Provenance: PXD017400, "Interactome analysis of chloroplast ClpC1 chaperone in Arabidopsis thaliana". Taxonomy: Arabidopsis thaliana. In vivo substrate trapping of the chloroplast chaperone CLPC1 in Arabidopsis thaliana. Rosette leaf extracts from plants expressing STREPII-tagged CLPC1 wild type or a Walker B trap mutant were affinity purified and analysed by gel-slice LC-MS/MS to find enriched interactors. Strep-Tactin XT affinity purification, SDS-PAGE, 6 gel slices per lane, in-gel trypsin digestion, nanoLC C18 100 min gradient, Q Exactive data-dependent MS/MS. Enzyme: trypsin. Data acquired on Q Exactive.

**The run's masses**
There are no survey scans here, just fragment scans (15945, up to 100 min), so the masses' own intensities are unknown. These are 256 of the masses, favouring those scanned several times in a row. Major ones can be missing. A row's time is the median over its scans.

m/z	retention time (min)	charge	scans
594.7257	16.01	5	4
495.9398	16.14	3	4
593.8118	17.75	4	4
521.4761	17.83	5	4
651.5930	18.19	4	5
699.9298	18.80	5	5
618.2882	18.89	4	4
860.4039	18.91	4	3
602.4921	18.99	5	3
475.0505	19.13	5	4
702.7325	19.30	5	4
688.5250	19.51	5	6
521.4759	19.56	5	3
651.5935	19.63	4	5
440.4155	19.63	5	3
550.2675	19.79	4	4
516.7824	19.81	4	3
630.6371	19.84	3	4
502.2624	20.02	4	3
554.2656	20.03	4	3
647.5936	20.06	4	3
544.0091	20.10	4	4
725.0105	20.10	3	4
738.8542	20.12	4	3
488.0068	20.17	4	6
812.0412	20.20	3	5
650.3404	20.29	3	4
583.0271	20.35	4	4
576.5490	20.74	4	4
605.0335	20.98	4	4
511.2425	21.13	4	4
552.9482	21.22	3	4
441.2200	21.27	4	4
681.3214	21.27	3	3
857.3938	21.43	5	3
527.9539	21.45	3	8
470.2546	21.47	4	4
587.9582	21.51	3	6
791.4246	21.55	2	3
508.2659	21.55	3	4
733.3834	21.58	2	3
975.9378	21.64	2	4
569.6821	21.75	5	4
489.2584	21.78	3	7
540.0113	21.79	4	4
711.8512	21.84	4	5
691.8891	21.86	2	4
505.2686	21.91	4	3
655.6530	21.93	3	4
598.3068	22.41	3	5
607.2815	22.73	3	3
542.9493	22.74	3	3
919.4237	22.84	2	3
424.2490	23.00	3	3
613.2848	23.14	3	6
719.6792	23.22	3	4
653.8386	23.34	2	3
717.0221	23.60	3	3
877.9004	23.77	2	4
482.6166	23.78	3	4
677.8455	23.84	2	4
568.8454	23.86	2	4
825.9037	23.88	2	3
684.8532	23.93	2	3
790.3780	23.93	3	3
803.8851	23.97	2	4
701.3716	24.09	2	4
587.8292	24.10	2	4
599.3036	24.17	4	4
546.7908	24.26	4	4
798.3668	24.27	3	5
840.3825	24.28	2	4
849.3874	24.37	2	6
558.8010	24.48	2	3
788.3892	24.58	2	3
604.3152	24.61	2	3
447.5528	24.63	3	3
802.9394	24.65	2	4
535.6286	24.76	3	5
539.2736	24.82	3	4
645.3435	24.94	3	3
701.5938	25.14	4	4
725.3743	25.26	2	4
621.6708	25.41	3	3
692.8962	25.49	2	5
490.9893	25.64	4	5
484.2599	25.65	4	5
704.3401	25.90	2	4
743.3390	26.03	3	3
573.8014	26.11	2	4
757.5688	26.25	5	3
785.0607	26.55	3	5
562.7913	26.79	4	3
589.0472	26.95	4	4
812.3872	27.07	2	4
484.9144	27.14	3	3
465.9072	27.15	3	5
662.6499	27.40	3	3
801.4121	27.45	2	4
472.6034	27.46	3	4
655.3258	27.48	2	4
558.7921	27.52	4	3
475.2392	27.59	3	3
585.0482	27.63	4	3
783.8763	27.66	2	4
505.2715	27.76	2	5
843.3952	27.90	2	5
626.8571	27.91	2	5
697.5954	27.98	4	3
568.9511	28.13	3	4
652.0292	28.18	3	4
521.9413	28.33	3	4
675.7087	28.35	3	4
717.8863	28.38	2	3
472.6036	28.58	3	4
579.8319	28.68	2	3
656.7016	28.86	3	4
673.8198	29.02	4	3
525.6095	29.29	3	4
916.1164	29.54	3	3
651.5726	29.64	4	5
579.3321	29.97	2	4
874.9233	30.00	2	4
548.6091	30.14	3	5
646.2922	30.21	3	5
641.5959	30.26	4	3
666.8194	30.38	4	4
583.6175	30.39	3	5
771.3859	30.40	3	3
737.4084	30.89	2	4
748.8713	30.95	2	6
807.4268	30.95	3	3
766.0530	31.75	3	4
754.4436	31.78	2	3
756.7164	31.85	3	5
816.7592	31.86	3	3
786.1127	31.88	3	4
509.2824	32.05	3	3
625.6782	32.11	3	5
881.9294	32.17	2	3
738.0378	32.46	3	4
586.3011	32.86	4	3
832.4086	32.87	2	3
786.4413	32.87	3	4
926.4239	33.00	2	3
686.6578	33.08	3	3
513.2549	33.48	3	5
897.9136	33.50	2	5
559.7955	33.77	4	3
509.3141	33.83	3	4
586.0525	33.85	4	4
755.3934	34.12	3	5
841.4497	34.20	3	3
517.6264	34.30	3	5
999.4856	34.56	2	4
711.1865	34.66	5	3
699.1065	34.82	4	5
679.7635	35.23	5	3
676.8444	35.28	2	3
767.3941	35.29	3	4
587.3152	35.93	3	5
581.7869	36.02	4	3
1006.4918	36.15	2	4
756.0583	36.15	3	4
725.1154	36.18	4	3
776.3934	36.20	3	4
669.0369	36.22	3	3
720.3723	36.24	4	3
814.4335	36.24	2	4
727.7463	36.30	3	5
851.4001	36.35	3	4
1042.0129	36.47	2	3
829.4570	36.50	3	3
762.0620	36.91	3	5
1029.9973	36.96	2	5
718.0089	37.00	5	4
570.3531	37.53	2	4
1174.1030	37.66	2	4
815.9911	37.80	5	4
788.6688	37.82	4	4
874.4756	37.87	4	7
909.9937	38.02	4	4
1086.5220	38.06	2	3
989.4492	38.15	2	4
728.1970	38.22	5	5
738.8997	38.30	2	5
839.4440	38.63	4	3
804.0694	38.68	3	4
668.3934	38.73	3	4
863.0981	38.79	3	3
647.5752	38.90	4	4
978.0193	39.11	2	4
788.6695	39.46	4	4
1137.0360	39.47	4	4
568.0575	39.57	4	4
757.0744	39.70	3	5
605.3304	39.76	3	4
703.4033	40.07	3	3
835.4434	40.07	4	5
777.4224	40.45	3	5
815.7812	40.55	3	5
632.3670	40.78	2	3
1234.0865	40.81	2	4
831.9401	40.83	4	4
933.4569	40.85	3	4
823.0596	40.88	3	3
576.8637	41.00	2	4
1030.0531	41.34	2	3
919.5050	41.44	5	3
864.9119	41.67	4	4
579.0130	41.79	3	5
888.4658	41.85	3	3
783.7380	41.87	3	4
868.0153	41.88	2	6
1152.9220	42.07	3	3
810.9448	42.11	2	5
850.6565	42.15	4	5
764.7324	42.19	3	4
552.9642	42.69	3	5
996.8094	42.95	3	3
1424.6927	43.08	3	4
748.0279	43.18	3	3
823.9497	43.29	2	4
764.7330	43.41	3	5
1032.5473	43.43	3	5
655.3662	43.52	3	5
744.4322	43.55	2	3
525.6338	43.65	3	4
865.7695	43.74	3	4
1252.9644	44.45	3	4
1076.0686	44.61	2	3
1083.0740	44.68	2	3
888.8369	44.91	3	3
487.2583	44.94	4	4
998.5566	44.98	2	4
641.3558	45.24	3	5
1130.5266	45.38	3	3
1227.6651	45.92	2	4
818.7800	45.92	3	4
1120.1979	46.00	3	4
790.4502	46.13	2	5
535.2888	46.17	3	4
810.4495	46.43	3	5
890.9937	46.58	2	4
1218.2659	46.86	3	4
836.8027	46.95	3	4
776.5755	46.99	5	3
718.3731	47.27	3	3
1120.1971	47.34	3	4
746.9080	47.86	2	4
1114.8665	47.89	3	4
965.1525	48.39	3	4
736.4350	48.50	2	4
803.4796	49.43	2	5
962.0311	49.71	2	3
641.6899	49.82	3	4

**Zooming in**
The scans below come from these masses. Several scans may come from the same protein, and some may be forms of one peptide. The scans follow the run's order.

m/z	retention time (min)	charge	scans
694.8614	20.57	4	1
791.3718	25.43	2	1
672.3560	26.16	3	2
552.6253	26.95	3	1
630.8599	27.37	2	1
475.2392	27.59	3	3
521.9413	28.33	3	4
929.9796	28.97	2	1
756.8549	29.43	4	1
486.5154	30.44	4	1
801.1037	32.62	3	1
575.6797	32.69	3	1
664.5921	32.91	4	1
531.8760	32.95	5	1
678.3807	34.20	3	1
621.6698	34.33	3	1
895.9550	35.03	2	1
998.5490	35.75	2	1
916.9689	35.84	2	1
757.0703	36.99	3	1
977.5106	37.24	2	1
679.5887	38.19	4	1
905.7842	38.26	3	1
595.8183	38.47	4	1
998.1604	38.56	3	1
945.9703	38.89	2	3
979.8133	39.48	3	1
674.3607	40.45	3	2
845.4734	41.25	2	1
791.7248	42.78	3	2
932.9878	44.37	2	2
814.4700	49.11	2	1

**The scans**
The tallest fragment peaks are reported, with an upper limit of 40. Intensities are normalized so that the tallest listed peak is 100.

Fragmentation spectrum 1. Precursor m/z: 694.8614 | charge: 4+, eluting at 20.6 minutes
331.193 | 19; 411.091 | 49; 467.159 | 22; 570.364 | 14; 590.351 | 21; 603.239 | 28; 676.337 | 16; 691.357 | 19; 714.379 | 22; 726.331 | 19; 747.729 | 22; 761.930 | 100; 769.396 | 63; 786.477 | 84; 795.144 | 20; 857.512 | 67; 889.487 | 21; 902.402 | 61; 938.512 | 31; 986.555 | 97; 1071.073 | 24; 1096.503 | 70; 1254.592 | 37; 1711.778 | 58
Peptide: ASGGGGGGDSKAPPASPPTAAVEAPVSVEKK - 0.90
Protein: Dihydrolipoyllysine-residue acetyltransferase component 5 of pyruvate dehydrogenase complex, chloroplastic (EMB3003, Q9C8P0)
Peak identities: y(15)^2 = 761.930, y(9) = 986.555, y(7) = 786.477, b(14) = 1096.503, y(8) = 857.512, b(12) = 902.402, b(16) = 1254.592, y(5) = 590.351, y(18)^2 = 889.487

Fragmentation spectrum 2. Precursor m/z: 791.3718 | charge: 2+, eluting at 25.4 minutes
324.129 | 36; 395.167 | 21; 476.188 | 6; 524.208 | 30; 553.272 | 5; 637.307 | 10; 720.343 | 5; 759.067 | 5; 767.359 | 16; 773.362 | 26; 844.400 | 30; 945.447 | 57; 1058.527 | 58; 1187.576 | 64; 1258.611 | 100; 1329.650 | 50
Peptide: [Formyl]-SHAAELTAGYYNTR - 0.85; alternatively S[Formyl]HAAELTAGYYNTR - 0.05
Localization is not certain.
Protein: Beta-amylase 3, chloroplastic (BAM3, O23553)
Peak identities, taking the likeliest candidate: y(11) = 1258.611, y(10) = 1187.576, y(9) = 1058.527, y(8) = 945.447, y(12) = 1329.650, b(3) = 324.129, y(7) = 844.400, b(5) = 524.208, y(6) = 773.362, b(4) = 395.167, b(7)-H2O = 720.343, y(4) = 553.272

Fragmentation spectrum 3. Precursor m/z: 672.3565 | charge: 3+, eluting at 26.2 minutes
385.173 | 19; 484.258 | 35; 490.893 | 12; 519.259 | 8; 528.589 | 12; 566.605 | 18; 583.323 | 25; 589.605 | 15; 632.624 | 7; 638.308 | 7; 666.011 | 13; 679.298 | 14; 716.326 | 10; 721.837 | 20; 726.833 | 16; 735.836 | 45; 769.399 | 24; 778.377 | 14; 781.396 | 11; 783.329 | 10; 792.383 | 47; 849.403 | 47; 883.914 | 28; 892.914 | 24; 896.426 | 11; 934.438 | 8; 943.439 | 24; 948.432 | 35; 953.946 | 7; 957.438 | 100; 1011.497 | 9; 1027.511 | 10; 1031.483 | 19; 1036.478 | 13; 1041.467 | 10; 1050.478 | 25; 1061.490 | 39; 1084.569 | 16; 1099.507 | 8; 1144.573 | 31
Peptide: RLSKEDTTGSDLYVGFVK - 0.60
Protein: Beta-amylase 3, chloroplastic (BAM3, O23553), if the peptide is right
Peak identities: y(10) = 1084.569

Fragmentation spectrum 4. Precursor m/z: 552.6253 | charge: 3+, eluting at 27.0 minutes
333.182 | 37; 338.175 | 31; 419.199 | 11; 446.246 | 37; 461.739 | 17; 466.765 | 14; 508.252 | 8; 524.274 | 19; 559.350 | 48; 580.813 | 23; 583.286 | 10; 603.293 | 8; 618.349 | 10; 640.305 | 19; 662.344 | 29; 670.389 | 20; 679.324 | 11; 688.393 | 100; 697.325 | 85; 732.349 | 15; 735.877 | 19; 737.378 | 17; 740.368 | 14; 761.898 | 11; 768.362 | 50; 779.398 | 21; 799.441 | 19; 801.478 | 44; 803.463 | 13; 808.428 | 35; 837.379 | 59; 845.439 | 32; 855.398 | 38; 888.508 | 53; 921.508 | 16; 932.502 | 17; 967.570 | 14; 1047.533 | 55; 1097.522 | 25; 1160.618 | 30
Peptide: SHISTGGGASLELLEGK - 0.99
Protein: Phosphoglycerate kinase 1, chloroplastic (PGK1, Q9LD57) (or a close relative)
Peak identities: y(6) = 688.393, b(8) = 697.325, b(10)-H2O = 837.379, y(8) = 888.508, b(9) = 768.362, y(5) = 559.350, y(7) = 801.478, b(10) = 855.398, y(3) = 333.182, b(14)^2 = 662.344, b(12) = 1097.522, y(6)-H2O = 670.389, b(7) = 640.305, a(9) = 740.368, b(10)-H2O^2 = 419.199, b(8)-H2O = 679.324, b(6) = 583.286, b(5)-H2O = 508.252

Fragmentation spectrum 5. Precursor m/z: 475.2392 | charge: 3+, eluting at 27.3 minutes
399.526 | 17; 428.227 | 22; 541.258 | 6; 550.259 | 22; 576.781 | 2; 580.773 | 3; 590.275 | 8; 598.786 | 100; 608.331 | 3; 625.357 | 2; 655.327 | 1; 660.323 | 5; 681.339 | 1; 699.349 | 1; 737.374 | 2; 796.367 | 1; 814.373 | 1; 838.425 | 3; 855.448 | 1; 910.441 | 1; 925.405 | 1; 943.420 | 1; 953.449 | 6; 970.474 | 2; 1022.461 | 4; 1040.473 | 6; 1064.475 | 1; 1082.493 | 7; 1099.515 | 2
Peptide: NLPEDTEFFRR - 0.99
Protein: Beta-amylase 3, chloroplastic (BAM3, O23553)
Peak identities: y(9)^2 = 598.786, y(8)^2 = 550.259, y(6)^2 = 428.227, y(9)^3 = 399.526, y(9)-NH3^2 = 590.275, y(8)-NH3 = 1082.493, y(7)-NH3 = 953.449, y(8)-H2O^2 = 541.258, y(4)-NH3 = 608.331, y(6)-NH3 = 838.425, y(7) = 970.474, y(4) = 625.357, y(5)-NH3 = 737.374, y(8) = 1099.515, y(6) = 855.448, y(10)^2 = 655.327

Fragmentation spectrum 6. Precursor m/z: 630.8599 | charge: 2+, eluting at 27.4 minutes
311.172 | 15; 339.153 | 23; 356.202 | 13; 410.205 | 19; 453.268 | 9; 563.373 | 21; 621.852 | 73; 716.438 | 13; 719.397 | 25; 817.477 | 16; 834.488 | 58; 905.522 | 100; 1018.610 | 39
Peptide: QNIAVGDIFKR - 0.90
Protein: Trigger factor-like protein TIG, Chloroplastic (TIG, Q8S9L5)
Peak identities: y(8) = 905.522, prec-H2O^2 = 621.852, y(7) = 834.488, y(9) = 1018.610, y(4) = 563.373, b(4)-NH3 = 410.205, y(7)-NH3 = 817.477, b(3) = 356.202, y(8)^2 = 453.268

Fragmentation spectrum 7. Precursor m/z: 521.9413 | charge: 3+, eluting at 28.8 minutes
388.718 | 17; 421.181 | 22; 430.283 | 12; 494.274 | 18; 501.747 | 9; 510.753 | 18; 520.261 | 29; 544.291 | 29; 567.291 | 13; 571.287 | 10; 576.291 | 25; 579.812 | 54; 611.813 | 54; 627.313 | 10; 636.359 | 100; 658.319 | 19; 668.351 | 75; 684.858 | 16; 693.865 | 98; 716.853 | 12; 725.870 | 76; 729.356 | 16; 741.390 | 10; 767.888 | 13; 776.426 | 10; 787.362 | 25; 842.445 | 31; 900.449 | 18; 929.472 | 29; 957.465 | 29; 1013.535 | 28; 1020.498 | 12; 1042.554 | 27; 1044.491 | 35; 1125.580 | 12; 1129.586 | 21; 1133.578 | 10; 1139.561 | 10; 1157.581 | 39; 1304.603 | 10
Peptide: LDLAGRDLTDSLM[Oxidation]K - 0.90
Protein: Actin-7 (ACT7, P53492)
Peak identities: y(13)-CH4SO^2 = 693.865, y(13)^2 = 725.870, y(12)^2 = 668.351, y(11)-CH4SO^2 = 579.812, y(11)^2 = 611.813, b(11) = 1157.581, y(10)-CH4SO^2 = 544.291, y(10)^2 = 576.291, a(11) = 1129.586, y(10)-H2O^2 = 567.291, y(13)-H2O^2 = 716.853, b(7) = 741.390, b(11)-H2O = 1139.561

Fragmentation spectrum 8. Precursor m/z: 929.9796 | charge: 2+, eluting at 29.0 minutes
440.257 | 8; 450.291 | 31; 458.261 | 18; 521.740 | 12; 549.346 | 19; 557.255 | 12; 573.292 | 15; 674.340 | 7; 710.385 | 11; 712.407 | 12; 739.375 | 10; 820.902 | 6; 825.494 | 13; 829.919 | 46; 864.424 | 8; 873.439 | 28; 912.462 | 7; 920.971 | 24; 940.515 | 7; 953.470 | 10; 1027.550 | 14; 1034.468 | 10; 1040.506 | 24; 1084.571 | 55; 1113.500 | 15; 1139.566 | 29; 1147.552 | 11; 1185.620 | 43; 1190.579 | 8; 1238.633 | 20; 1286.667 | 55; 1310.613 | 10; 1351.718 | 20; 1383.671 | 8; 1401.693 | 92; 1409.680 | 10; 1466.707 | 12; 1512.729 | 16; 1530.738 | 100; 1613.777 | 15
Peptide: LSKEDTTGSDLYVGFVK - 0.99
Protein: Beta-amylase 3, chloroplastic (BAM3, O23553)
Peak identities: y(14) = 1530.738, y(13) = 1401.693, y(12) = 1286.667, y(10) = 1084.571, y(15)^2 = 829.919, y(11) = 1185.620, y(16)^2 = 873.439, prec-H2O^2 = 920.971, y(5) = 549.346, b(4) = 458.261, y(14)-H2O = 1512.729, b(5) = 573.292, b(15) = 1613.777, y(9) = 1027.550, y(7) = 825.494, b(14) = 1466.707, y(6) = 712.407, b(11) = 1147.552, b(12) = 1310.613, b(13) = 1409.680, b(10) = 1034.468, y(16)-H2O^2 = 864.424, b(4)-H2O = 440.257, y(13)-H2O = 1383.671, y(8) = 940.515, b(6) = 674.340

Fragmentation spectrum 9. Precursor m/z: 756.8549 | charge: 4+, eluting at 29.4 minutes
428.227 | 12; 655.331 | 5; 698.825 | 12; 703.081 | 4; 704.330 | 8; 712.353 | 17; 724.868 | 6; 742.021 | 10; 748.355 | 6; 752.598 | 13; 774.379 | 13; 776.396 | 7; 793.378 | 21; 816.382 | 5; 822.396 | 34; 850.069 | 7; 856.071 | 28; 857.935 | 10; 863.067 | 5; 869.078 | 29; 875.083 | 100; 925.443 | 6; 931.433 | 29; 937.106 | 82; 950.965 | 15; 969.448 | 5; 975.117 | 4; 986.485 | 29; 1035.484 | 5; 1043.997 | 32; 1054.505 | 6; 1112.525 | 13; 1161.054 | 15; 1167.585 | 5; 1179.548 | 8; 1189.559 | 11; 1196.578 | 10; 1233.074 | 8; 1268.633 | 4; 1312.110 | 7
Peptide: TNWGTSGPHDAGEYKNLPEDTEFFRR - 0.99
Protein: Beta-amylase 3, chloroplastic (BAM3, O23553)
Peak identities: y(23)^3 = 875.083, y(24)^3 = 937.106, y(21)^3 = 822.396, y(17)^2 = 1043.997, y(16)^2 = 986.485, y(22)^3 = 856.071, y(20)^3 = 793.378, y(11)^2 = 712.353, y(15)^2 = 950.965, y(19)^2 = 1161.054, prec-NH3^4 = 752.598, y(19)^3 = 774.379, y(18)^2 = 1112.525, y(6)^2 = 428.227, y(20)^2 = 1189.559, y(18)^3 = 742.021, y(13)^2 = 857.935, y(9) = 1196.578, y(9)-NH3 = 1179.548, y(21)^2 = 1233.074, y(23)^2 = 1312.110, y(12)^2 = 776.396, y(10)^2 = 655.331, y(17)-NH3^2 = 1035.484, y(25)^3 = 975.117, y(24)^4 = 703.081

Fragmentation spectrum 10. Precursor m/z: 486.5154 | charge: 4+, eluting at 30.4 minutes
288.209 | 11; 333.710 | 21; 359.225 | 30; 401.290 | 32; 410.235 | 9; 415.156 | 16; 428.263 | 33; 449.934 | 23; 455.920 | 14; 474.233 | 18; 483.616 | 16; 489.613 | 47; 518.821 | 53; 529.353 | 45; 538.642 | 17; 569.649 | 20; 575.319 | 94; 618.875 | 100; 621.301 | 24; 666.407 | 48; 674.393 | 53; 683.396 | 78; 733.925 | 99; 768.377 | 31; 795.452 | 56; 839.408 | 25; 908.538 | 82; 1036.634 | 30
Peptide: SNQFTESLKLEHQLLR - 0.99
Protein: Protein MAEA homolog (MAEA, Q9M2V9)
Peak identities: y(10)^2 = 618.875, y(12)^2 = 733.925, y(7) = 908.538, y(11)^2 = 683.396, y(6) = 795.452, y(11)-H2O^2 = 674.393, y(8)^2 = 518.821, y(5) = 666.407, y(12)^3 = 489.613, y(4) = 529.353, y(3) = 401.290, y(8) = 1036.634, y(5)^2 = 333.710, y(13)^3 = 538.642

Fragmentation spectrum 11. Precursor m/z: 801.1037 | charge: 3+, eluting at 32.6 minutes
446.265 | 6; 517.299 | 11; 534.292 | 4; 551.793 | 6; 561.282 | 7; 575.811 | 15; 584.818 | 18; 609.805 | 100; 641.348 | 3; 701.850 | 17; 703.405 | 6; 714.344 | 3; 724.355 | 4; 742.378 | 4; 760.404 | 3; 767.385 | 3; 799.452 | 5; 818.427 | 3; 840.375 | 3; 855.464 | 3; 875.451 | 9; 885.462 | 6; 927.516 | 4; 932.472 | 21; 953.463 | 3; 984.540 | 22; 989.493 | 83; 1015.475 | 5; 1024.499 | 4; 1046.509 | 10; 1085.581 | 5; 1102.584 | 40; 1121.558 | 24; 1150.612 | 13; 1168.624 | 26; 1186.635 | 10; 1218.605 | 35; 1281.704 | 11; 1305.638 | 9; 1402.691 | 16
Peptide: LAELSEK[Carbamidomethyl]GVTTIIGGGDSVAAVEK - 0.30; alternatively [Carbamidomethyl]-LAELSEKGVTTIIGGGDSVAAVEK - 0.15; alternatively LAELSE[Carbamidomethyl]KGVTTIIGGGDSVAAVEK - 0.10; alternatively LAE[Carbamidomethyl]LSEKGVTTIIGGGDSVAAVEK - 0.10
Localization is not certain.
Protein: Phosphoglycerate kinase 1, chloroplastic (PGK1, Q9LD57), if the peptide is right
Peak identities, taking the likeliest candidate: y(11) = 989.493, y(12) = 1102.584, b(11)-H2O = 1168.624, b(9) = 984.540, y(10) = 932.472, b(11)-H2O^2 = 584.818, b(12)-H2O = 1281.704, y(5) = 517.299, b(11) = 1186.635, y(9) = 875.451, y(7) = 703.405, b(8) = 885.462, y(4) = 446.265, y(12)^2 = 551.793, b(10) = 1085.581, b(10)-H2O^2 = 534.292, y(8) = 818.427

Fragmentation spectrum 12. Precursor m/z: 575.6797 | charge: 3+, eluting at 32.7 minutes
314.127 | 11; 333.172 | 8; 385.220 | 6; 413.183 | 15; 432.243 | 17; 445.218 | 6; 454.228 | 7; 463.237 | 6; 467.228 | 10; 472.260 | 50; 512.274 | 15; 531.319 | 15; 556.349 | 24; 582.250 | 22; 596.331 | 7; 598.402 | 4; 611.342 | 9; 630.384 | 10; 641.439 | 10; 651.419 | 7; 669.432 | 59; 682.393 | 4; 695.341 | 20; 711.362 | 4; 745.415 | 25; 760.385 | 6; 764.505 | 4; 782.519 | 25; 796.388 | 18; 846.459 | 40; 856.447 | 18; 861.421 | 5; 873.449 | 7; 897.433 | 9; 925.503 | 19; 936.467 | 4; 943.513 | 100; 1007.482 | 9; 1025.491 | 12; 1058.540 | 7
Peptide: AKGVSLLLPTDVVVADK - 0.99
Protein: Phosphoglycerate kinase 1, chloroplastic (PGK1, Q9LD57)
Peak identities: y(9) = 943.513, b(7) = 669.432, y(9)^2 = 472.260, y(8) = 846.459, y(7) = 745.415, b(8) = 782.519, b(6) = 556.349, y(9)-H2O = 925.503, y(4) = 432.243, y(5) = 531.319, internal-PTDVV = 512.274, y(6) = 630.384, a(7) = 641.439, internal-PTDVVV = 611.342, y(3) = 333.172, b(7)-H2O = 651.419, b(8)-H2O = 764.505
Probably mixed in: GELQC[Carbamidomethyl]IGATTLDEYR/3 at m/z 575.95, with y(3) = 467.228, y(4) = 582.250, y(5) = 695.341, y(6) = 796.388, y(7) = 897.433, y(9) = 1025.491

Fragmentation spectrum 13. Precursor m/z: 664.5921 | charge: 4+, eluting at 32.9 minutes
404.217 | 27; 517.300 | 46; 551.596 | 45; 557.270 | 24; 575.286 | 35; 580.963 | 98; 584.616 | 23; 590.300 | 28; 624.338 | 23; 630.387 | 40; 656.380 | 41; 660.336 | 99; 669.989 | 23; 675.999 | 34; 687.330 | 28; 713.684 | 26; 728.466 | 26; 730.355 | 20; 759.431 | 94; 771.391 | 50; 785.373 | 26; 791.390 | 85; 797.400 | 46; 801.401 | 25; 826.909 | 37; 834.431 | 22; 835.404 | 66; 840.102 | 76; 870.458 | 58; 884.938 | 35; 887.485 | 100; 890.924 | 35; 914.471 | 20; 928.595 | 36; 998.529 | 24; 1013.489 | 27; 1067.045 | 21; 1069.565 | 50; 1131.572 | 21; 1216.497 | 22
Peptide: HKQEFDEERVKDQVQEILEGAK - 0.99
Protein: Trigger factor-like protein TIG, Chloroplastic (TIG, Q8S9L5)
Peak identities: y(8) = 887.485, prec-NH3^4 = 660.336, y(7) = 759.431, y(21)^3 = 840.102, b(13)^2 = 835.404, y(8)-NH3 = 870.458, y(5) = 517.300, y(20)^3 = 797.400, y(6) = 630.387, b(14)^2 = 884.938, b(16)^3 = 675.999, b(14)^3 = 590.300, b(16)^2 = 1013.489, y(4) = 404.217, b(17)^3 = 713.684, b(6) = 785.373, b(13)^3 = 557.270, y(16)^3 = 624.338, y(19)^2 = 1131.572, y(18)^2 = 1067.045

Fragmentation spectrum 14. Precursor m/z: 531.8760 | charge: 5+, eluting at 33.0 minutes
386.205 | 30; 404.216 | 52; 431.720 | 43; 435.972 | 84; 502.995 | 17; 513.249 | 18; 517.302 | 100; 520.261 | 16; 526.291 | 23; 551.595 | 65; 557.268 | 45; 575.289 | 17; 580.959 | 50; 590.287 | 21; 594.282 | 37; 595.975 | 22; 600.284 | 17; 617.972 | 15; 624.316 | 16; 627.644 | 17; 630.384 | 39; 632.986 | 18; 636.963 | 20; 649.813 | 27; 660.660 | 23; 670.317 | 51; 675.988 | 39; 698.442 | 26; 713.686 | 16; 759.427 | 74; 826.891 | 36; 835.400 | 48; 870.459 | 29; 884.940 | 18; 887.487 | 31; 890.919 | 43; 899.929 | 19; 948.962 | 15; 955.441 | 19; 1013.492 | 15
The same neutral mass as scan 13, in a different charge state and at about the same time. Shared peaks include that scan's b(16)^2, b(16)^3, b(17)^3, y(4), y(5), y(6), y(7) and y(8).
Peptide: HKQEFDEERVKDQVQEILEGAK - 0.90
Protein: Trigger factor-like protein TIG, Chloroplastic (TIG, Q8S9L5)
Peak identities: y(5) = 517.302, y(7) = 759.427, y(4) = 404.216, b(13)^2 = 835.400, b(13)^3 = 557.268, b(16)^3 = 675.988, y(6) = 630.384, b(13)-NH3^2 = 826.891, y(8) = 887.487, y(4)-H2O = 386.205, y(8)-NH3 = 870.459, b(10)^2 = 649.813, b(14)^3 = 590.287, b(14)^2 = 884.940, b(15)^3 = 632.986, b(9)^2 = 600.284, b(17)^3 = 713.686, b(15)^2 = 948.962, b(16)^2 = 1013.492

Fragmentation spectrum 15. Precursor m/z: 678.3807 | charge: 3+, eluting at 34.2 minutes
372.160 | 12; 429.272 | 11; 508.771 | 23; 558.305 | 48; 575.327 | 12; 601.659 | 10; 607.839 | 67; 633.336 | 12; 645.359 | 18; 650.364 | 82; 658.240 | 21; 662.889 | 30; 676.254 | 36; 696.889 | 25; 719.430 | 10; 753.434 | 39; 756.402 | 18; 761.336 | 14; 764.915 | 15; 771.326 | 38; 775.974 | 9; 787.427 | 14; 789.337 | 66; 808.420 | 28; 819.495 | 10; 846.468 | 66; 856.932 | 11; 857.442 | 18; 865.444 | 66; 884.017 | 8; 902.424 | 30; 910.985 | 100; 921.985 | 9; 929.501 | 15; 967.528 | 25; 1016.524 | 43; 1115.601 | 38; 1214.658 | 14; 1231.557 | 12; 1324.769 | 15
Peptide: VLEWLKDRAEIQYITR - 0.90
Protein: Trigger factor-like protein TIG, Chloroplastic (TIG, Q8S9L5)
Peak identities: y(14)^2 = 910.985, y(13)^2 = 846.468, y(12)^2 = 753.434, y(11)^2 = 696.889, y(15)^2 = 967.528, y(15)^3 = 645.359, y(9)^2 = 575.327

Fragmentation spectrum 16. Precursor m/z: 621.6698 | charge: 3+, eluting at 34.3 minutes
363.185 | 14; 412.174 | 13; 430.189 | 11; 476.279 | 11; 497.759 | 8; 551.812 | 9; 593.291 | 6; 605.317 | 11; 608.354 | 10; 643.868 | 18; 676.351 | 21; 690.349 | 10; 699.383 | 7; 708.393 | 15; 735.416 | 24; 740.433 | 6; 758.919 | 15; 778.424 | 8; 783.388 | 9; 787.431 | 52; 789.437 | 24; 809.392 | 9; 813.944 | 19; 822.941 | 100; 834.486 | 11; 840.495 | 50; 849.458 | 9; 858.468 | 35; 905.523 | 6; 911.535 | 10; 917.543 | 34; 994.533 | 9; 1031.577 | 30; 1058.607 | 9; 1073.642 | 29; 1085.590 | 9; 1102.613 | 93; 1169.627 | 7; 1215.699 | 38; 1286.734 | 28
Peptide: FAAGTEAIANKLAELSEK - 0.99
Protein: Phosphoglycerate kinase 1, chloroplastic (PGK1, Q9LD57)
Peak identities: y(16)^2 = 822.941, y(10) = 1102.613, y(15)^2 = 787.431, y(11) = 1215.699, y(17)^2 = 858.468, y(8) = 917.543, y(9) = 1031.577, y(12) = 1286.734, y(7) = 789.437, y(6) = 676.351, y(16)-H2O^2 = 813.944, y(12)^2 = 643.868, y(14)^2 = 758.919, y(13)^2 = 708.393, y(3) = 363.185, y(4) = 476.279, y(5) = 605.317, y(11)^2 = 608.354, y(17)-H2O^2 = 849.458, y(10)^2 = 551.812, y(10)-NH3 = 1085.590, y(15)-H2O^2 = 778.424, b(12)-H2O = 1169.627, y(13)-H2O^2 = 699.383

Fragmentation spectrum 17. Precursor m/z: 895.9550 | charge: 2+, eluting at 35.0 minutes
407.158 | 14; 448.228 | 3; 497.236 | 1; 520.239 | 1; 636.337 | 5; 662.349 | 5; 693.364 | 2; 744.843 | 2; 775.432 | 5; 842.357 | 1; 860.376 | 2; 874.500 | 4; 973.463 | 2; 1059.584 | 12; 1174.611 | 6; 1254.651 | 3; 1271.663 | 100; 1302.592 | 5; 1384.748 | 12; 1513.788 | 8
Peptide: NYELPDGQVITIGSER - 0.99
Protein: Actin-1 (ACT1, P0CJ46)
Peak identities: y(12) = 1271.663, b(3) = 407.158, y(10) = 1059.584, y(13) = 1384.748, y(14) = 1513.788, y(11) = 1174.611, y(12)^2 = 636.337, y(7) = 775.432, y(6) = 662.349, y(8) = 874.500, b(4) = 520.239, internal-PDGQV = 497.236

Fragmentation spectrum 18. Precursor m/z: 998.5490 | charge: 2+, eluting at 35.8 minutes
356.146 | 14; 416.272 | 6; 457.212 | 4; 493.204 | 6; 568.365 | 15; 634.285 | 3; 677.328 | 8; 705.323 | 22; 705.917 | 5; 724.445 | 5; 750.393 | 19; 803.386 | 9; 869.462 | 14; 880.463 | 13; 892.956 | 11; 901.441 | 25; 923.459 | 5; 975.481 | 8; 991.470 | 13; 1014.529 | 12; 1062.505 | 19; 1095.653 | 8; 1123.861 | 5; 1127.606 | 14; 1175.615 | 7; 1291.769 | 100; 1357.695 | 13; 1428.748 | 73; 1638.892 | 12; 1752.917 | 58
Peptide: [Formyl]-IAPEEHPVLLTEAPLNPK - 0.25
Protein: Actin-8 (ACT8, Q96293) (or a close relative), if the peptide is right
Peak identities: y(12) = 1291.769, b(13) = 1428.748, b(16) = 1752.917, b(8) = 901.441, b(6) = 705.323, y(8) = 869.462, internal-PEE = 356.146, b(10) = 1127.606, b(12) = 1357.695, b(9) = 1014.529, b(15) = 1638.892, a(6) = 677.328, y(10) = 1095.653, internal-PEEH = 493.204, y(13)-H2O^2 = 705.917

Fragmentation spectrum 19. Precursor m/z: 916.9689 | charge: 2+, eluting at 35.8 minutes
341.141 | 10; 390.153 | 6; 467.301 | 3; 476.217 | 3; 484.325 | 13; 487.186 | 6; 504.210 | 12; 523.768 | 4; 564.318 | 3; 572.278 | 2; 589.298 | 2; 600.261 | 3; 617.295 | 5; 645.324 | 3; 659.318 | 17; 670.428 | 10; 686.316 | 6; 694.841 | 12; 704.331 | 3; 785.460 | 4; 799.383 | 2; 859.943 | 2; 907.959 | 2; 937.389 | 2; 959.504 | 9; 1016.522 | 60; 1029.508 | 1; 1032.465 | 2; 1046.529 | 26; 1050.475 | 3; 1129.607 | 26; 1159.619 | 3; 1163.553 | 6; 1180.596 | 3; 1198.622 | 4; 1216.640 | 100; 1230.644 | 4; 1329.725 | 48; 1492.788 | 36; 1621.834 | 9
Peptide: NPEYISLGC[Propionamide]DSVPVLR - 0.90
Protein: Beta-amylase 3, chloroplastic (BAM3, O23553)
Peak identities: y(11) = 1216.640, y(9) = 1016.522, y(12) = 1329.725, y(13) = 1492.788, y(10) = 1129.607, y(4) = 484.325, b(4) = 504.210, y(6) = 670.428, y(14) = 1621.834, y(8) = 959.504, b(4)-NH3 = 487.186, b(6)-H2O = 686.316, b(5) = 617.295, y(11)-H2O = 1198.622, y(7) = 785.460, a(4) = 476.217, y(4)-NH3 = 467.301, b(6) = 704.331, a(5) = 589.298, y(15)^2 = 859.943, prec-H2O^2 = 907.959

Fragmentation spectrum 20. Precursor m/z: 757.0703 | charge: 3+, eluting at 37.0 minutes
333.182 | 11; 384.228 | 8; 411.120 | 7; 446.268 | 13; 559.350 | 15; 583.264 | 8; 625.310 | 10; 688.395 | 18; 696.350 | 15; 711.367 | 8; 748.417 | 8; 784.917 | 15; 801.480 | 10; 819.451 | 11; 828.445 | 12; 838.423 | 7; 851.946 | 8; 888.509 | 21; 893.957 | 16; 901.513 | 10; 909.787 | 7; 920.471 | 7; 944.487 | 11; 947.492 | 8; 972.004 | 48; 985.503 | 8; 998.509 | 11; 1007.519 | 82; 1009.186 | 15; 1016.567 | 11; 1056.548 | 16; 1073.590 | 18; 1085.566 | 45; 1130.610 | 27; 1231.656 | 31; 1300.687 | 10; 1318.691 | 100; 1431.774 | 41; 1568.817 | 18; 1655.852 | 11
Relative to scan 4, the neutral mass is about 613.33 Da heavier. The peaks in common include that scan's y(3), y(5), y(6), y(7) and y(8).
Peptide: VGVAGVMSHISTGGGASLELLEGK - 0.99
Protein: Phosphoglycerate kinase 1, chloroplastic (PGK1, Q9LD57) (or a close relative)
Peak identities: y(14) = 1318.691, y(21)^2 = 1007.519, y(20)^2 = 972.004, y(23)^2 = 1085.566, y(15) = 1431.774, y(13) = 1231.656, y(12) = 1130.610, y(8) = 888.509, y(6) = 688.395, y(16) = 1568.817, y(11) = 1073.590, y(18)^2 = 893.957, y(11)-NH3 = 1056.548, y(5) = 559.350, y(16)^2 = 784.917, y(4) = 446.268, y(17)^2 = 828.445, y(21)-H2O^2 = 998.509, y(17) = 1655.852, y(3) = 333.182, y(10) = 1016.567, y(14)-H2O = 1300.687, y(7) = 801.480, b(5) = 384.228, b(9) = 838.423

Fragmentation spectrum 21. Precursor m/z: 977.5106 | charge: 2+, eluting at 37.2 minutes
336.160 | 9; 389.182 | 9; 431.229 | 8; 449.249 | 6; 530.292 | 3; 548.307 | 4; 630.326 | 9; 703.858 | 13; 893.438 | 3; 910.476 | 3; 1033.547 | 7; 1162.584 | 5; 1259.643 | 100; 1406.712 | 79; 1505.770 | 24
Peptide: SFTLVFPESWKQESLR - 0.90
Protein: Trigger factor-like protein TIG, Chloroplastic (TIG, Q8S9L5)
Peak identities: y(10) = 1259.643, y(11) = 1406.712, y(12) = 1505.770, y(11)^2 = 703.858, y(10)^2 = 630.326, b(3) = 336.160, b(4)-H2O = 431.229, y(8) = 1033.547, y(9) = 1162.584, b(5) = 548.307, b(5)-H2O = 530.292

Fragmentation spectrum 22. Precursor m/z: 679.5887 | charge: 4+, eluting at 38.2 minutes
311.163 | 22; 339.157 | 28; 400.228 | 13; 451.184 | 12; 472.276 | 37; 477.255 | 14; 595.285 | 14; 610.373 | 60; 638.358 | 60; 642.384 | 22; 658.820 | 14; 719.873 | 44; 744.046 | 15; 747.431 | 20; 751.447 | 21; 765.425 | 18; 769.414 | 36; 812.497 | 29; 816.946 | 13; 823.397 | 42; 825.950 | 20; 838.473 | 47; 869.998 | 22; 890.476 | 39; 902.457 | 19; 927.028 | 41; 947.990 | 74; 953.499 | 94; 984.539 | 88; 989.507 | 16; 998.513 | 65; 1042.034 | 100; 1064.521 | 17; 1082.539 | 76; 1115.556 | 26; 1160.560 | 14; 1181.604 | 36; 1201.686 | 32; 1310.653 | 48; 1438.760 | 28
Peptide: ENLEFSTDELVKEVEN[Deamidated]SISEFKK - 0.99
Protein: Trigger factor-like protein TIG, Chloroplastic (TIG, Q8S9L5)
Peak identities: y(18)^2 = 1042.034, y(8) = 953.499, y(9) = 1082.539, y(16)^2 = 947.990, y(17)^2 = 998.513, y(5) = 638.358, y(11) = 1310.653, y(7) = 838.473, y(12)^2 = 719.873, y(15)^2 = 890.476, y(10) = 1181.604, y(13)^2 = 769.414, y(12) = 1438.760, y(19)^2 = 1115.556, y(5)-NH3^2 = 311.163, y(6) = 751.447, y(14)^2 = 825.950, y(9)-H2O = 1064.521, y(17)-H2O^2 = 989.507, y(19)^3 = 744.046, y(8)^2 = 477.255, y(14)-H2O^2 = 816.946, internal-FSTD = 451.184

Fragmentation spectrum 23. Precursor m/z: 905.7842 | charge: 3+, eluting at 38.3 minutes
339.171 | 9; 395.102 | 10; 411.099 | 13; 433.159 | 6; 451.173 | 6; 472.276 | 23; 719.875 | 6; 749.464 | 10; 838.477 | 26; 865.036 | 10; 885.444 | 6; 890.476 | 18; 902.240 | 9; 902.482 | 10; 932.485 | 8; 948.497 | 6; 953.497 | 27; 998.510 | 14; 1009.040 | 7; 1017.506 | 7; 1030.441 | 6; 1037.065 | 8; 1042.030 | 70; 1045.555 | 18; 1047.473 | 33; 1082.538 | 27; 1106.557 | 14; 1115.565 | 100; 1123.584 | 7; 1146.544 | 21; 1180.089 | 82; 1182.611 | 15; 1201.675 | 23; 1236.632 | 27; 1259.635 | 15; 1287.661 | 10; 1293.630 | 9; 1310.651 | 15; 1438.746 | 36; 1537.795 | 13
The same neutral mass as scan 22, in a different charge state and at about the same time. Recurring here: that scan's y(9), y(11), y(12), y(12)^2, y(15)^2, y(17)^2, y(18)^2 and y(19)^2.
Peptide: ENLEFSTDELVKEVEN[Deamidated]SISEFKK - 0.98
Protein: Trigger factor-like protein TIG, Chloroplastic (TIG, Q8S9L5)
Peak identities: y(19)^2 = 1115.565, y(20)^2 = 1180.089, y(18)^2 = 1042.030, y(12) = 1438.746, y(8) = 953.497, y(9) = 1082.538, y(21)^2 = 1236.632, y(7) = 838.477, y(15)^2 = 890.476, y(11) = 1310.651, y(19)-H2O^2 = 1106.557, y(17)^2 = 998.510, b(3)-H2O = 339.171, y(12)^2 = 719.875, internal-STDE = 433.159

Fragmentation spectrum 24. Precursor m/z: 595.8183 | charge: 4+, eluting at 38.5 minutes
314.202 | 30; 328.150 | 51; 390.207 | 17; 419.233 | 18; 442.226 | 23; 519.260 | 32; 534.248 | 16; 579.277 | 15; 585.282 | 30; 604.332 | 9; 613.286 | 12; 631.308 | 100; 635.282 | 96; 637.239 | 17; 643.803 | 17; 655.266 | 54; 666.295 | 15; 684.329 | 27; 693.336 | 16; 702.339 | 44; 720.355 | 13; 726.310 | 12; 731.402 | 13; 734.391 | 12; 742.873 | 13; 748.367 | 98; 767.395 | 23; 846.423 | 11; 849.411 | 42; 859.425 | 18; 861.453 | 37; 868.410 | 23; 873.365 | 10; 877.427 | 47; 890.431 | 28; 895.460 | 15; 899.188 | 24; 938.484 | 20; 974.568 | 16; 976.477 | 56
Peptide: GVSLLLPTDVVVADKFAPDANSK and an aluminium ion in place of three protons (+23.958 Da), position not fixed by the fragments - 0.40
Protein: Phosphoglycerate kinase 1, chloroplastic (PGK1, Q9LD57), if the peptide is right
Peak identities: y(6) = 631.308, y(12)-NH3^2 = 635.282, y(7) = 702.339, y(8) = 849.411, y(17)-H2O^2 = 890.431, y(7)-H2O = 684.329, y(12)^2 = 643.803, y(5) = 534.248, y(13)^2 = 693.336, y(14)^2 = 742.873, y(6)-H2O = 613.286

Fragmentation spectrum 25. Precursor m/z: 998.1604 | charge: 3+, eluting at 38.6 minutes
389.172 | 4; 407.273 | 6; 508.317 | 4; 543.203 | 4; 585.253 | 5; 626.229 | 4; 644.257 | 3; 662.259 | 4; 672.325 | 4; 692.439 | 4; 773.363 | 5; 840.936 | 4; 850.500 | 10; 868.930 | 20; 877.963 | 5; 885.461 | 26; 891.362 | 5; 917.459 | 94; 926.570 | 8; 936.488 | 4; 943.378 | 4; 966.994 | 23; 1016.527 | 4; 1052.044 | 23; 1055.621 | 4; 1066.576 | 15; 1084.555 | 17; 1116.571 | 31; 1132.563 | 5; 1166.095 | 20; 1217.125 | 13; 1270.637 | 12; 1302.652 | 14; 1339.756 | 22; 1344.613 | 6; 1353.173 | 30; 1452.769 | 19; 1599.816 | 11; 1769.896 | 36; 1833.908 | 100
Peptide: SAETGDTVEAVVPHM[Oxidation]GESITDGTLATFLK - 0.99
Protein: Dihydrolipoyllysine-residue succinyltransferase component of 2-oxoglutarate dehydrogenase complex 2, mitochondrial (At4g26910, Q8H107)
Peak identities: y(17) = 1833.908, y(17)^2 = 917.459, y(21)^2 = 1116.571, y(26)^2 = 1353.173, y(17)-CH4SO^2 = 885.461, y(18)^2 = 966.994, y(20)^2 = 1052.044, y(22)^2 = 1166.095, y(16)^2 = 868.930, y(14) = 1452.769, y(10) = 1066.576, y(25)^2 = 1302.652, y(15) = 1599.816, y(8) = 850.500, y(3) = 407.273, b(4) = 389.172, b(7) = 662.259, y(4) = 508.317, y(19)^2 = 1016.527, y(6) = 692.439, b(6)-H2O = 543.203, b(7)-H2O = 644.257

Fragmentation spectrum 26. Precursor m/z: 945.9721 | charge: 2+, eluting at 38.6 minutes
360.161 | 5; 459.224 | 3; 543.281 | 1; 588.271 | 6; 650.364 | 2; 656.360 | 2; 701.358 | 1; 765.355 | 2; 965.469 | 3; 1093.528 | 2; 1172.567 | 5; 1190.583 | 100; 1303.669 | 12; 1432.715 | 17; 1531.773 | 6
Peptide: MVEVEIPQSLFEEQGR - 0.90
Protein: Trigger factor-like protein TIG, Chloroplastic (TIG, Q8S9L5)
Peak identities: y(10) = 1190.583, y(12) = 1432.715, y(11) = 1303.669, b(5) = 588.271, y(13) = 1531.773, b(3) = 360.161, y(10)-H2O = 1172.567, b(4) = 459.224, y(8) = 965.469, y(9) = 1093.528, y(6) = 765.355, b(6) = 701.358

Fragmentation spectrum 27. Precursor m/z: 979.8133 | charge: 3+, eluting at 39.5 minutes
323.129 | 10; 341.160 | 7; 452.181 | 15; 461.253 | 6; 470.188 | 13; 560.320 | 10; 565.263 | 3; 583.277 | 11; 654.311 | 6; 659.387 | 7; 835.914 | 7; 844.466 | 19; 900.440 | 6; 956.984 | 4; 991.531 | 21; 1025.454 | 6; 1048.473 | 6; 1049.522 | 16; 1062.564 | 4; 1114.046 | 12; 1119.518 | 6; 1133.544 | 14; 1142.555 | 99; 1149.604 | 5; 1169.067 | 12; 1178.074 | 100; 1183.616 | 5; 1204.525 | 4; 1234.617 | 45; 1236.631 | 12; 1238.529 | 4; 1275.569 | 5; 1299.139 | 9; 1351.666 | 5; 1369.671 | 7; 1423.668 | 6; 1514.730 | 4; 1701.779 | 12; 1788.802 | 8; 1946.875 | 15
Peptide: [Gln->pyro-Glu]-QAGTELAGENALERYDSSAFGQVVATNR - 0.90
Protein: Beta-amylase 3, chloroplastic (BAM3, O23553)
Peak identities: y(22)^2 = 1178.074, y(21)^2 = 1142.555, y(23)^2 = 1234.617, y(9) = 991.531, y(8) = 844.466, y(19)^2 = 1049.522, b(19) = 1946.875, b(5)-H2O = 452.181, y(21)-H2O^2 = 1133.544, b(5) = 470.188, y(20)^2 = 1114.046, y(22)-H2O^2 = 1169.067, y(12) = 1236.631, b(16) = 1701.779, b(6) = 583.277, y(5) = 560.320, y(24)^2 = 1299.139, b(17) = 1788.802, y(15)^2 = 835.914, y(6) = 659.387, y(26)-NH3^2 = 1369.671, y(4) = 461.253, b(7) = 654.311, b(11) = 1025.454, b(14) = 1423.668, y(16)^2 = 900.440, y(11) = 1149.604, y(13) = 1351.666, y(14) = 1514.730, y(17)^2 = 956.984, y(10) = 1062.564, b(6)-H2O = 565.263

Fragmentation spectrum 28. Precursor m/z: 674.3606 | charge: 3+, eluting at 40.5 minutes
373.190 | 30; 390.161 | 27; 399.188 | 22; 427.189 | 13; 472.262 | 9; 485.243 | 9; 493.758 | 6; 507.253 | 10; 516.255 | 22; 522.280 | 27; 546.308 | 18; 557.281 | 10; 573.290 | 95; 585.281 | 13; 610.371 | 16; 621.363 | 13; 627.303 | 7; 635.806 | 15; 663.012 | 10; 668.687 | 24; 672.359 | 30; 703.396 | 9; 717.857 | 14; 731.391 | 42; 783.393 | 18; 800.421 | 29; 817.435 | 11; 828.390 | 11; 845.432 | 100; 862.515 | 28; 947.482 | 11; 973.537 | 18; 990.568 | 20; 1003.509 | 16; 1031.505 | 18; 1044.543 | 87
Peptide: RLFEGQNWQQLVEFVK - 0.90
Protein: Beta-amylase 3, chloroplastic (BAM3, O23553)
Peak identities: b(7) = 845.432, b(6) = 731.391, y(7) = 862.515, prec-NH3^3 = 668.687, b(8)^2 = 516.255, y(8) = 990.568, y(8)-NH3 = 973.537, b(4) = 546.308, b(8) = 1031.505, b(10)-NH3^2 = 635.806, y(5) = 621.363, a(7) = 817.435, b(7)-NH3 = 828.390, b(8)-H2O^2 = 507.253, a(6) = 703.396

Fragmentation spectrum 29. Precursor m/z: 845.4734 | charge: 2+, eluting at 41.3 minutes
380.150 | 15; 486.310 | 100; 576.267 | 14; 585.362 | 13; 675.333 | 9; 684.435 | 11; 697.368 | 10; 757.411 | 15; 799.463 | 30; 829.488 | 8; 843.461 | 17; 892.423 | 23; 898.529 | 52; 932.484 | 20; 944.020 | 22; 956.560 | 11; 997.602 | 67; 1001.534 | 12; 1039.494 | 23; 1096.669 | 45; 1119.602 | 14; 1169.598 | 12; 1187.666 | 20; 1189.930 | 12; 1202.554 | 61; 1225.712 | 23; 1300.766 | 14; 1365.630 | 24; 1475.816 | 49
Peptide: TLSYEVVVDVVPELK - 0.99
Protein: Trigger factor-like protein TIG, Chloroplastic (TIG, Q8S9L5)
Peak identities: y(9) = 997.602, y(8) = 898.529, y(13) = 1475.816, y(10) = 1096.669, y(7) = 799.463, y(11) = 1225.712, internal-SYE = 380.150, b(5)-H2O = 576.267, y(5) = 585.362, y(6) = 684.435

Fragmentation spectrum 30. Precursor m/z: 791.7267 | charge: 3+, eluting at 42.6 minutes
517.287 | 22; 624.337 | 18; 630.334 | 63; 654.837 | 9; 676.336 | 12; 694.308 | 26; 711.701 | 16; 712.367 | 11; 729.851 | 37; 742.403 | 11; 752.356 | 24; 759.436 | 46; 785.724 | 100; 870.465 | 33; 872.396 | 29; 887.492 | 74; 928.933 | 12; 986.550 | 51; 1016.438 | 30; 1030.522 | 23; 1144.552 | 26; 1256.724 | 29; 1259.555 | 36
Relative to scan 13, the neutral mass is about 282.18 Da lighter. Recurring here: scan 13's y(7) and y(8). Moved by the same mass, divided by the ion's charge: that scan's b(13)^2 to 694.308 (b(11)^2 here), b(16)^2 to 872.396 (b(14)^2 here).
Peptide: [Gln->pyro-Glu]-QEFDEERVKDQVQEILEGAK - 0.90
Protein: Trigger factor-like protein TIG, Chloroplastic (TIG, Q8S9L5)
Peak identities: prec-H2O^3 = 785.724, y(8) = 887.492, y(9) = 986.550, y(7) = 759.436, b(10) = 1259.555, y(8)-NH3 = 870.465, b(8) = 1016.438, b(14)^2 = 872.396, b(11)^2 = 694.308, y(18)^3 = 711.701, b(15)^2 = 928.933, y(7)-NH3 = 742.403

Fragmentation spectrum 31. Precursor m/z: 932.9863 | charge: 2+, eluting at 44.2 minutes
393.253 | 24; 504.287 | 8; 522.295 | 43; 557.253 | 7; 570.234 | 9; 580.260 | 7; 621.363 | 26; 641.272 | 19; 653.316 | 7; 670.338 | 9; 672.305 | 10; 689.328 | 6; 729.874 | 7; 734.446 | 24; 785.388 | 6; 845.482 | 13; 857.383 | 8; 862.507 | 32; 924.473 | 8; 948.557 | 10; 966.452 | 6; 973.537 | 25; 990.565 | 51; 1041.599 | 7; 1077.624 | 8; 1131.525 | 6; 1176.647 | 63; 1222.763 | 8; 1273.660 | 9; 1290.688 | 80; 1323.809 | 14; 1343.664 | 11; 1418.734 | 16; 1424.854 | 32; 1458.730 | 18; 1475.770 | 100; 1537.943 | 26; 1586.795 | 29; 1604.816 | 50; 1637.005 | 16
Relative to scan 28, the neutral mass is about 156.10 Da lighter. The peaks in common include that scan's y(5), y(7) and y(8). Shifted by that mass: scan 28's b(7) to 689.328 (b(6) here).
Peptide: LFEGQNWQQLVEFVK - 0.99
Protein: Beta-amylase 3, chloroplastic (BAM3, O23553)
Peak identities: y(12) = 1475.770, y(10) = 1290.688, y(9) = 1176.647, y(8) = 990.565, y(13) = 1604.816, y(4) = 522.295, y(7) = 862.507, y(13)-H2O = 1586.795, y(5) = 621.363, y(8)-NH3 = 973.537, y(6) = 734.446, y(3) = 393.253, y(12)-NH3 = 1458.730, y(7)-NH3 = 845.482, b(6)-NH3 = 672.305, y(10)-NH3 = 1273.660, prec-NH3^2 = 924.473, y(4)-H2O = 504.287, internal-QNWQ = 557.253, y(12)-NH3^2 = 729.874, b(9) = 1131.525, b(6) = 689.328

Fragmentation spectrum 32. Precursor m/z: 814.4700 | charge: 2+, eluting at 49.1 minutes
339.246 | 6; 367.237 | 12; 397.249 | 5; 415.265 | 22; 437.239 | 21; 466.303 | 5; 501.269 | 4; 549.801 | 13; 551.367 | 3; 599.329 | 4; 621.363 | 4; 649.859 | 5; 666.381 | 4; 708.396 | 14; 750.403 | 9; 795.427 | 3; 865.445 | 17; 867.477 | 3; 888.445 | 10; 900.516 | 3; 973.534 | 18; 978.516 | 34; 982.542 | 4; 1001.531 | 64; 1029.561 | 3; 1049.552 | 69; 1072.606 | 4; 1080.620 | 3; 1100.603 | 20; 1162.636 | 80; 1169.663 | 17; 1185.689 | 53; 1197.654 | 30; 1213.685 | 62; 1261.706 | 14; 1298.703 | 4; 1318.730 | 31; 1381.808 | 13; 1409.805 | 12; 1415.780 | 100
Peptide: VLPGVIALDEAIPVTV + a sodium ion in place of a proton (+21.982 Da) (site open) - 0.90
Protein: Phosphoglycerate kinase 1, chloroplastic (PGK1, Q9LD57)
Peak identities: y(14) = 1415.780, y(11) = 1162.636, y(10) = 1049.552, b(12) = 1213.685, a(12) = 1185.689, y(9) = 978.516, y(13) = 1318.730, b(11) = 1100.603, y(12) = 1261.706, a(14) = 1381.808, b(14) = 1409.805, b(4) = 367.237, b(5) = 466.303, y(4)-H2O = 397.249, a(11) = 1072.606, b(9) = 900.516, b(10) = 1029.561

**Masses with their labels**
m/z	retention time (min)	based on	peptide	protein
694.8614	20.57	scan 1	ASGGGGGGDSKAPPASPPTAAVEAPVSVEKK	EMB3003
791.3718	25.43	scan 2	[Formyl]-SHAAELTAGYYNTR (site uncertain)	BAM3
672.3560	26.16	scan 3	RLSKEDTTGSDLYVGFVK (uncertain)	BAM3, if the peptide is right
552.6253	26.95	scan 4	SHISTGGGASLELLEGK	PGK1 (or a close relative)
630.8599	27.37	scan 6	QNIAVGDIFKR	TIG
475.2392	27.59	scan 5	NLPEDTEFFRR	BAM3
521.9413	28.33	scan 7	LDLAGRDLTDSLM[Oxidation]K	ACT7
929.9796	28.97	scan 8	LSKEDTTGSDLYVGFVK	BAM3
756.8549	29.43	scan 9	TNWGTSGPHDAGEYKNLPEDTEFFRR	BAM3
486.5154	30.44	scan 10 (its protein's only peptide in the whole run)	SNQFTESLKLEHQLLR	MAEA (rests on one peptide)
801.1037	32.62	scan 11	LAELSEK[Carbamidomethyl]GVTTIIGGGDSVAAVEK (only a guess)	PGK1, if the peptide is right
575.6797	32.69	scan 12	AKGVSLLLPTDVVVADK	PGK1
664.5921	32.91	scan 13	HKQEFDEERVKDQVQEILEGAK	TIG
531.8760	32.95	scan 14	HKQEFDEERVKDQVQEILEGAK	TIG
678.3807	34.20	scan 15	VLEWLKDRAEIQYITR	TIG
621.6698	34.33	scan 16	FAAGTEAIANKLAELSEK	PGK1
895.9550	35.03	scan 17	NYELPDGQVITIGSER	ACT1
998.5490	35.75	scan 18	[Formyl]-IAPEEHPVLLTEAPLNPK (only a guess)	ACT8 (or a close relative), if the peptide is right
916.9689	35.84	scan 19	NPEYISLGC[Propionamide]DSVPVLR	BAM3
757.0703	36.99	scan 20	VGVAGVMSHISTGGGASLELLEGK	PGK1 (or a close relative)
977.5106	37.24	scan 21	SFTLVFPESWKQESLR	TIG
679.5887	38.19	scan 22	ENLEFSTDELVKEVEN[Deamidated]SISEFKK	TIG
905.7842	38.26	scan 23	ENLEFSTDELVKEVEN[Deamidated]SISEFKK	TIG
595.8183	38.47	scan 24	GVSLLLPTDVVVADKFAPDANSK plus an aluminium ion in place of three protons (+23.958 Da), site not determined (only a guess)	PGK1, if the peptide is right
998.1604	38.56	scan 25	SAETGDTVEAVVPHM[Oxidation]GESITDGTLATFLK	At4g26910
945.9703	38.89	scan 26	MVEVEIPQSLFEEQGR	TIG
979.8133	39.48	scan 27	[Gln->pyro-Glu]-QAGTELAGENALERYDSSAFGQVVATNR	BAM3
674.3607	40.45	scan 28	RLFEGQNWQQLVEFVK	BAM3
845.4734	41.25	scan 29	TLSYEVVVDVVPELK	TIG
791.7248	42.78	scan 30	[Gln->pyro-Glu]-QEFDEERVKDQVQEILEGAK	TIG
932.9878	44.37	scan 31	LFEGQNWQQLVEFVK	BAM3
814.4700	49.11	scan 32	VLPGVIALDEAIPVTV and a sodium ion in place of a proton (+21.982 Da), position not fixed by the fragments	PGK1

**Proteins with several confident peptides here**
- Scans 2, 5, 8, 9, 19, 27, 28 and 31: 8 peptides of Beta-amylase 3, chloroplastic (BAM3, O23553). These scans cover residues 205-220, 301-326, 383-396, 448-475, 493-508 and 519-535 of its 548 residues. Scan 3 may belong here too.
- Scans 4, 12, 16, 20 and 32: 5 peptides of Phosphoglycerate kinase 1, chloroplastic (PGK1, Q9LD57). These scans cover residues 335-351, 407-424 and 442-481 of its 481 residues. 2 of the peptides could also come from a close relative. Scans 11 and 24 may belong here too.
- Scans 6, 13, 14, 15, 21, 22, 23, 26, 29 and 30: 8 peptides of Trigger factor-like protein TIG, Chloroplastic (TIG, Q8S9L5). These scans cover residues 206-220, 329-344, 414-429 and 476-547 of its 547 residues.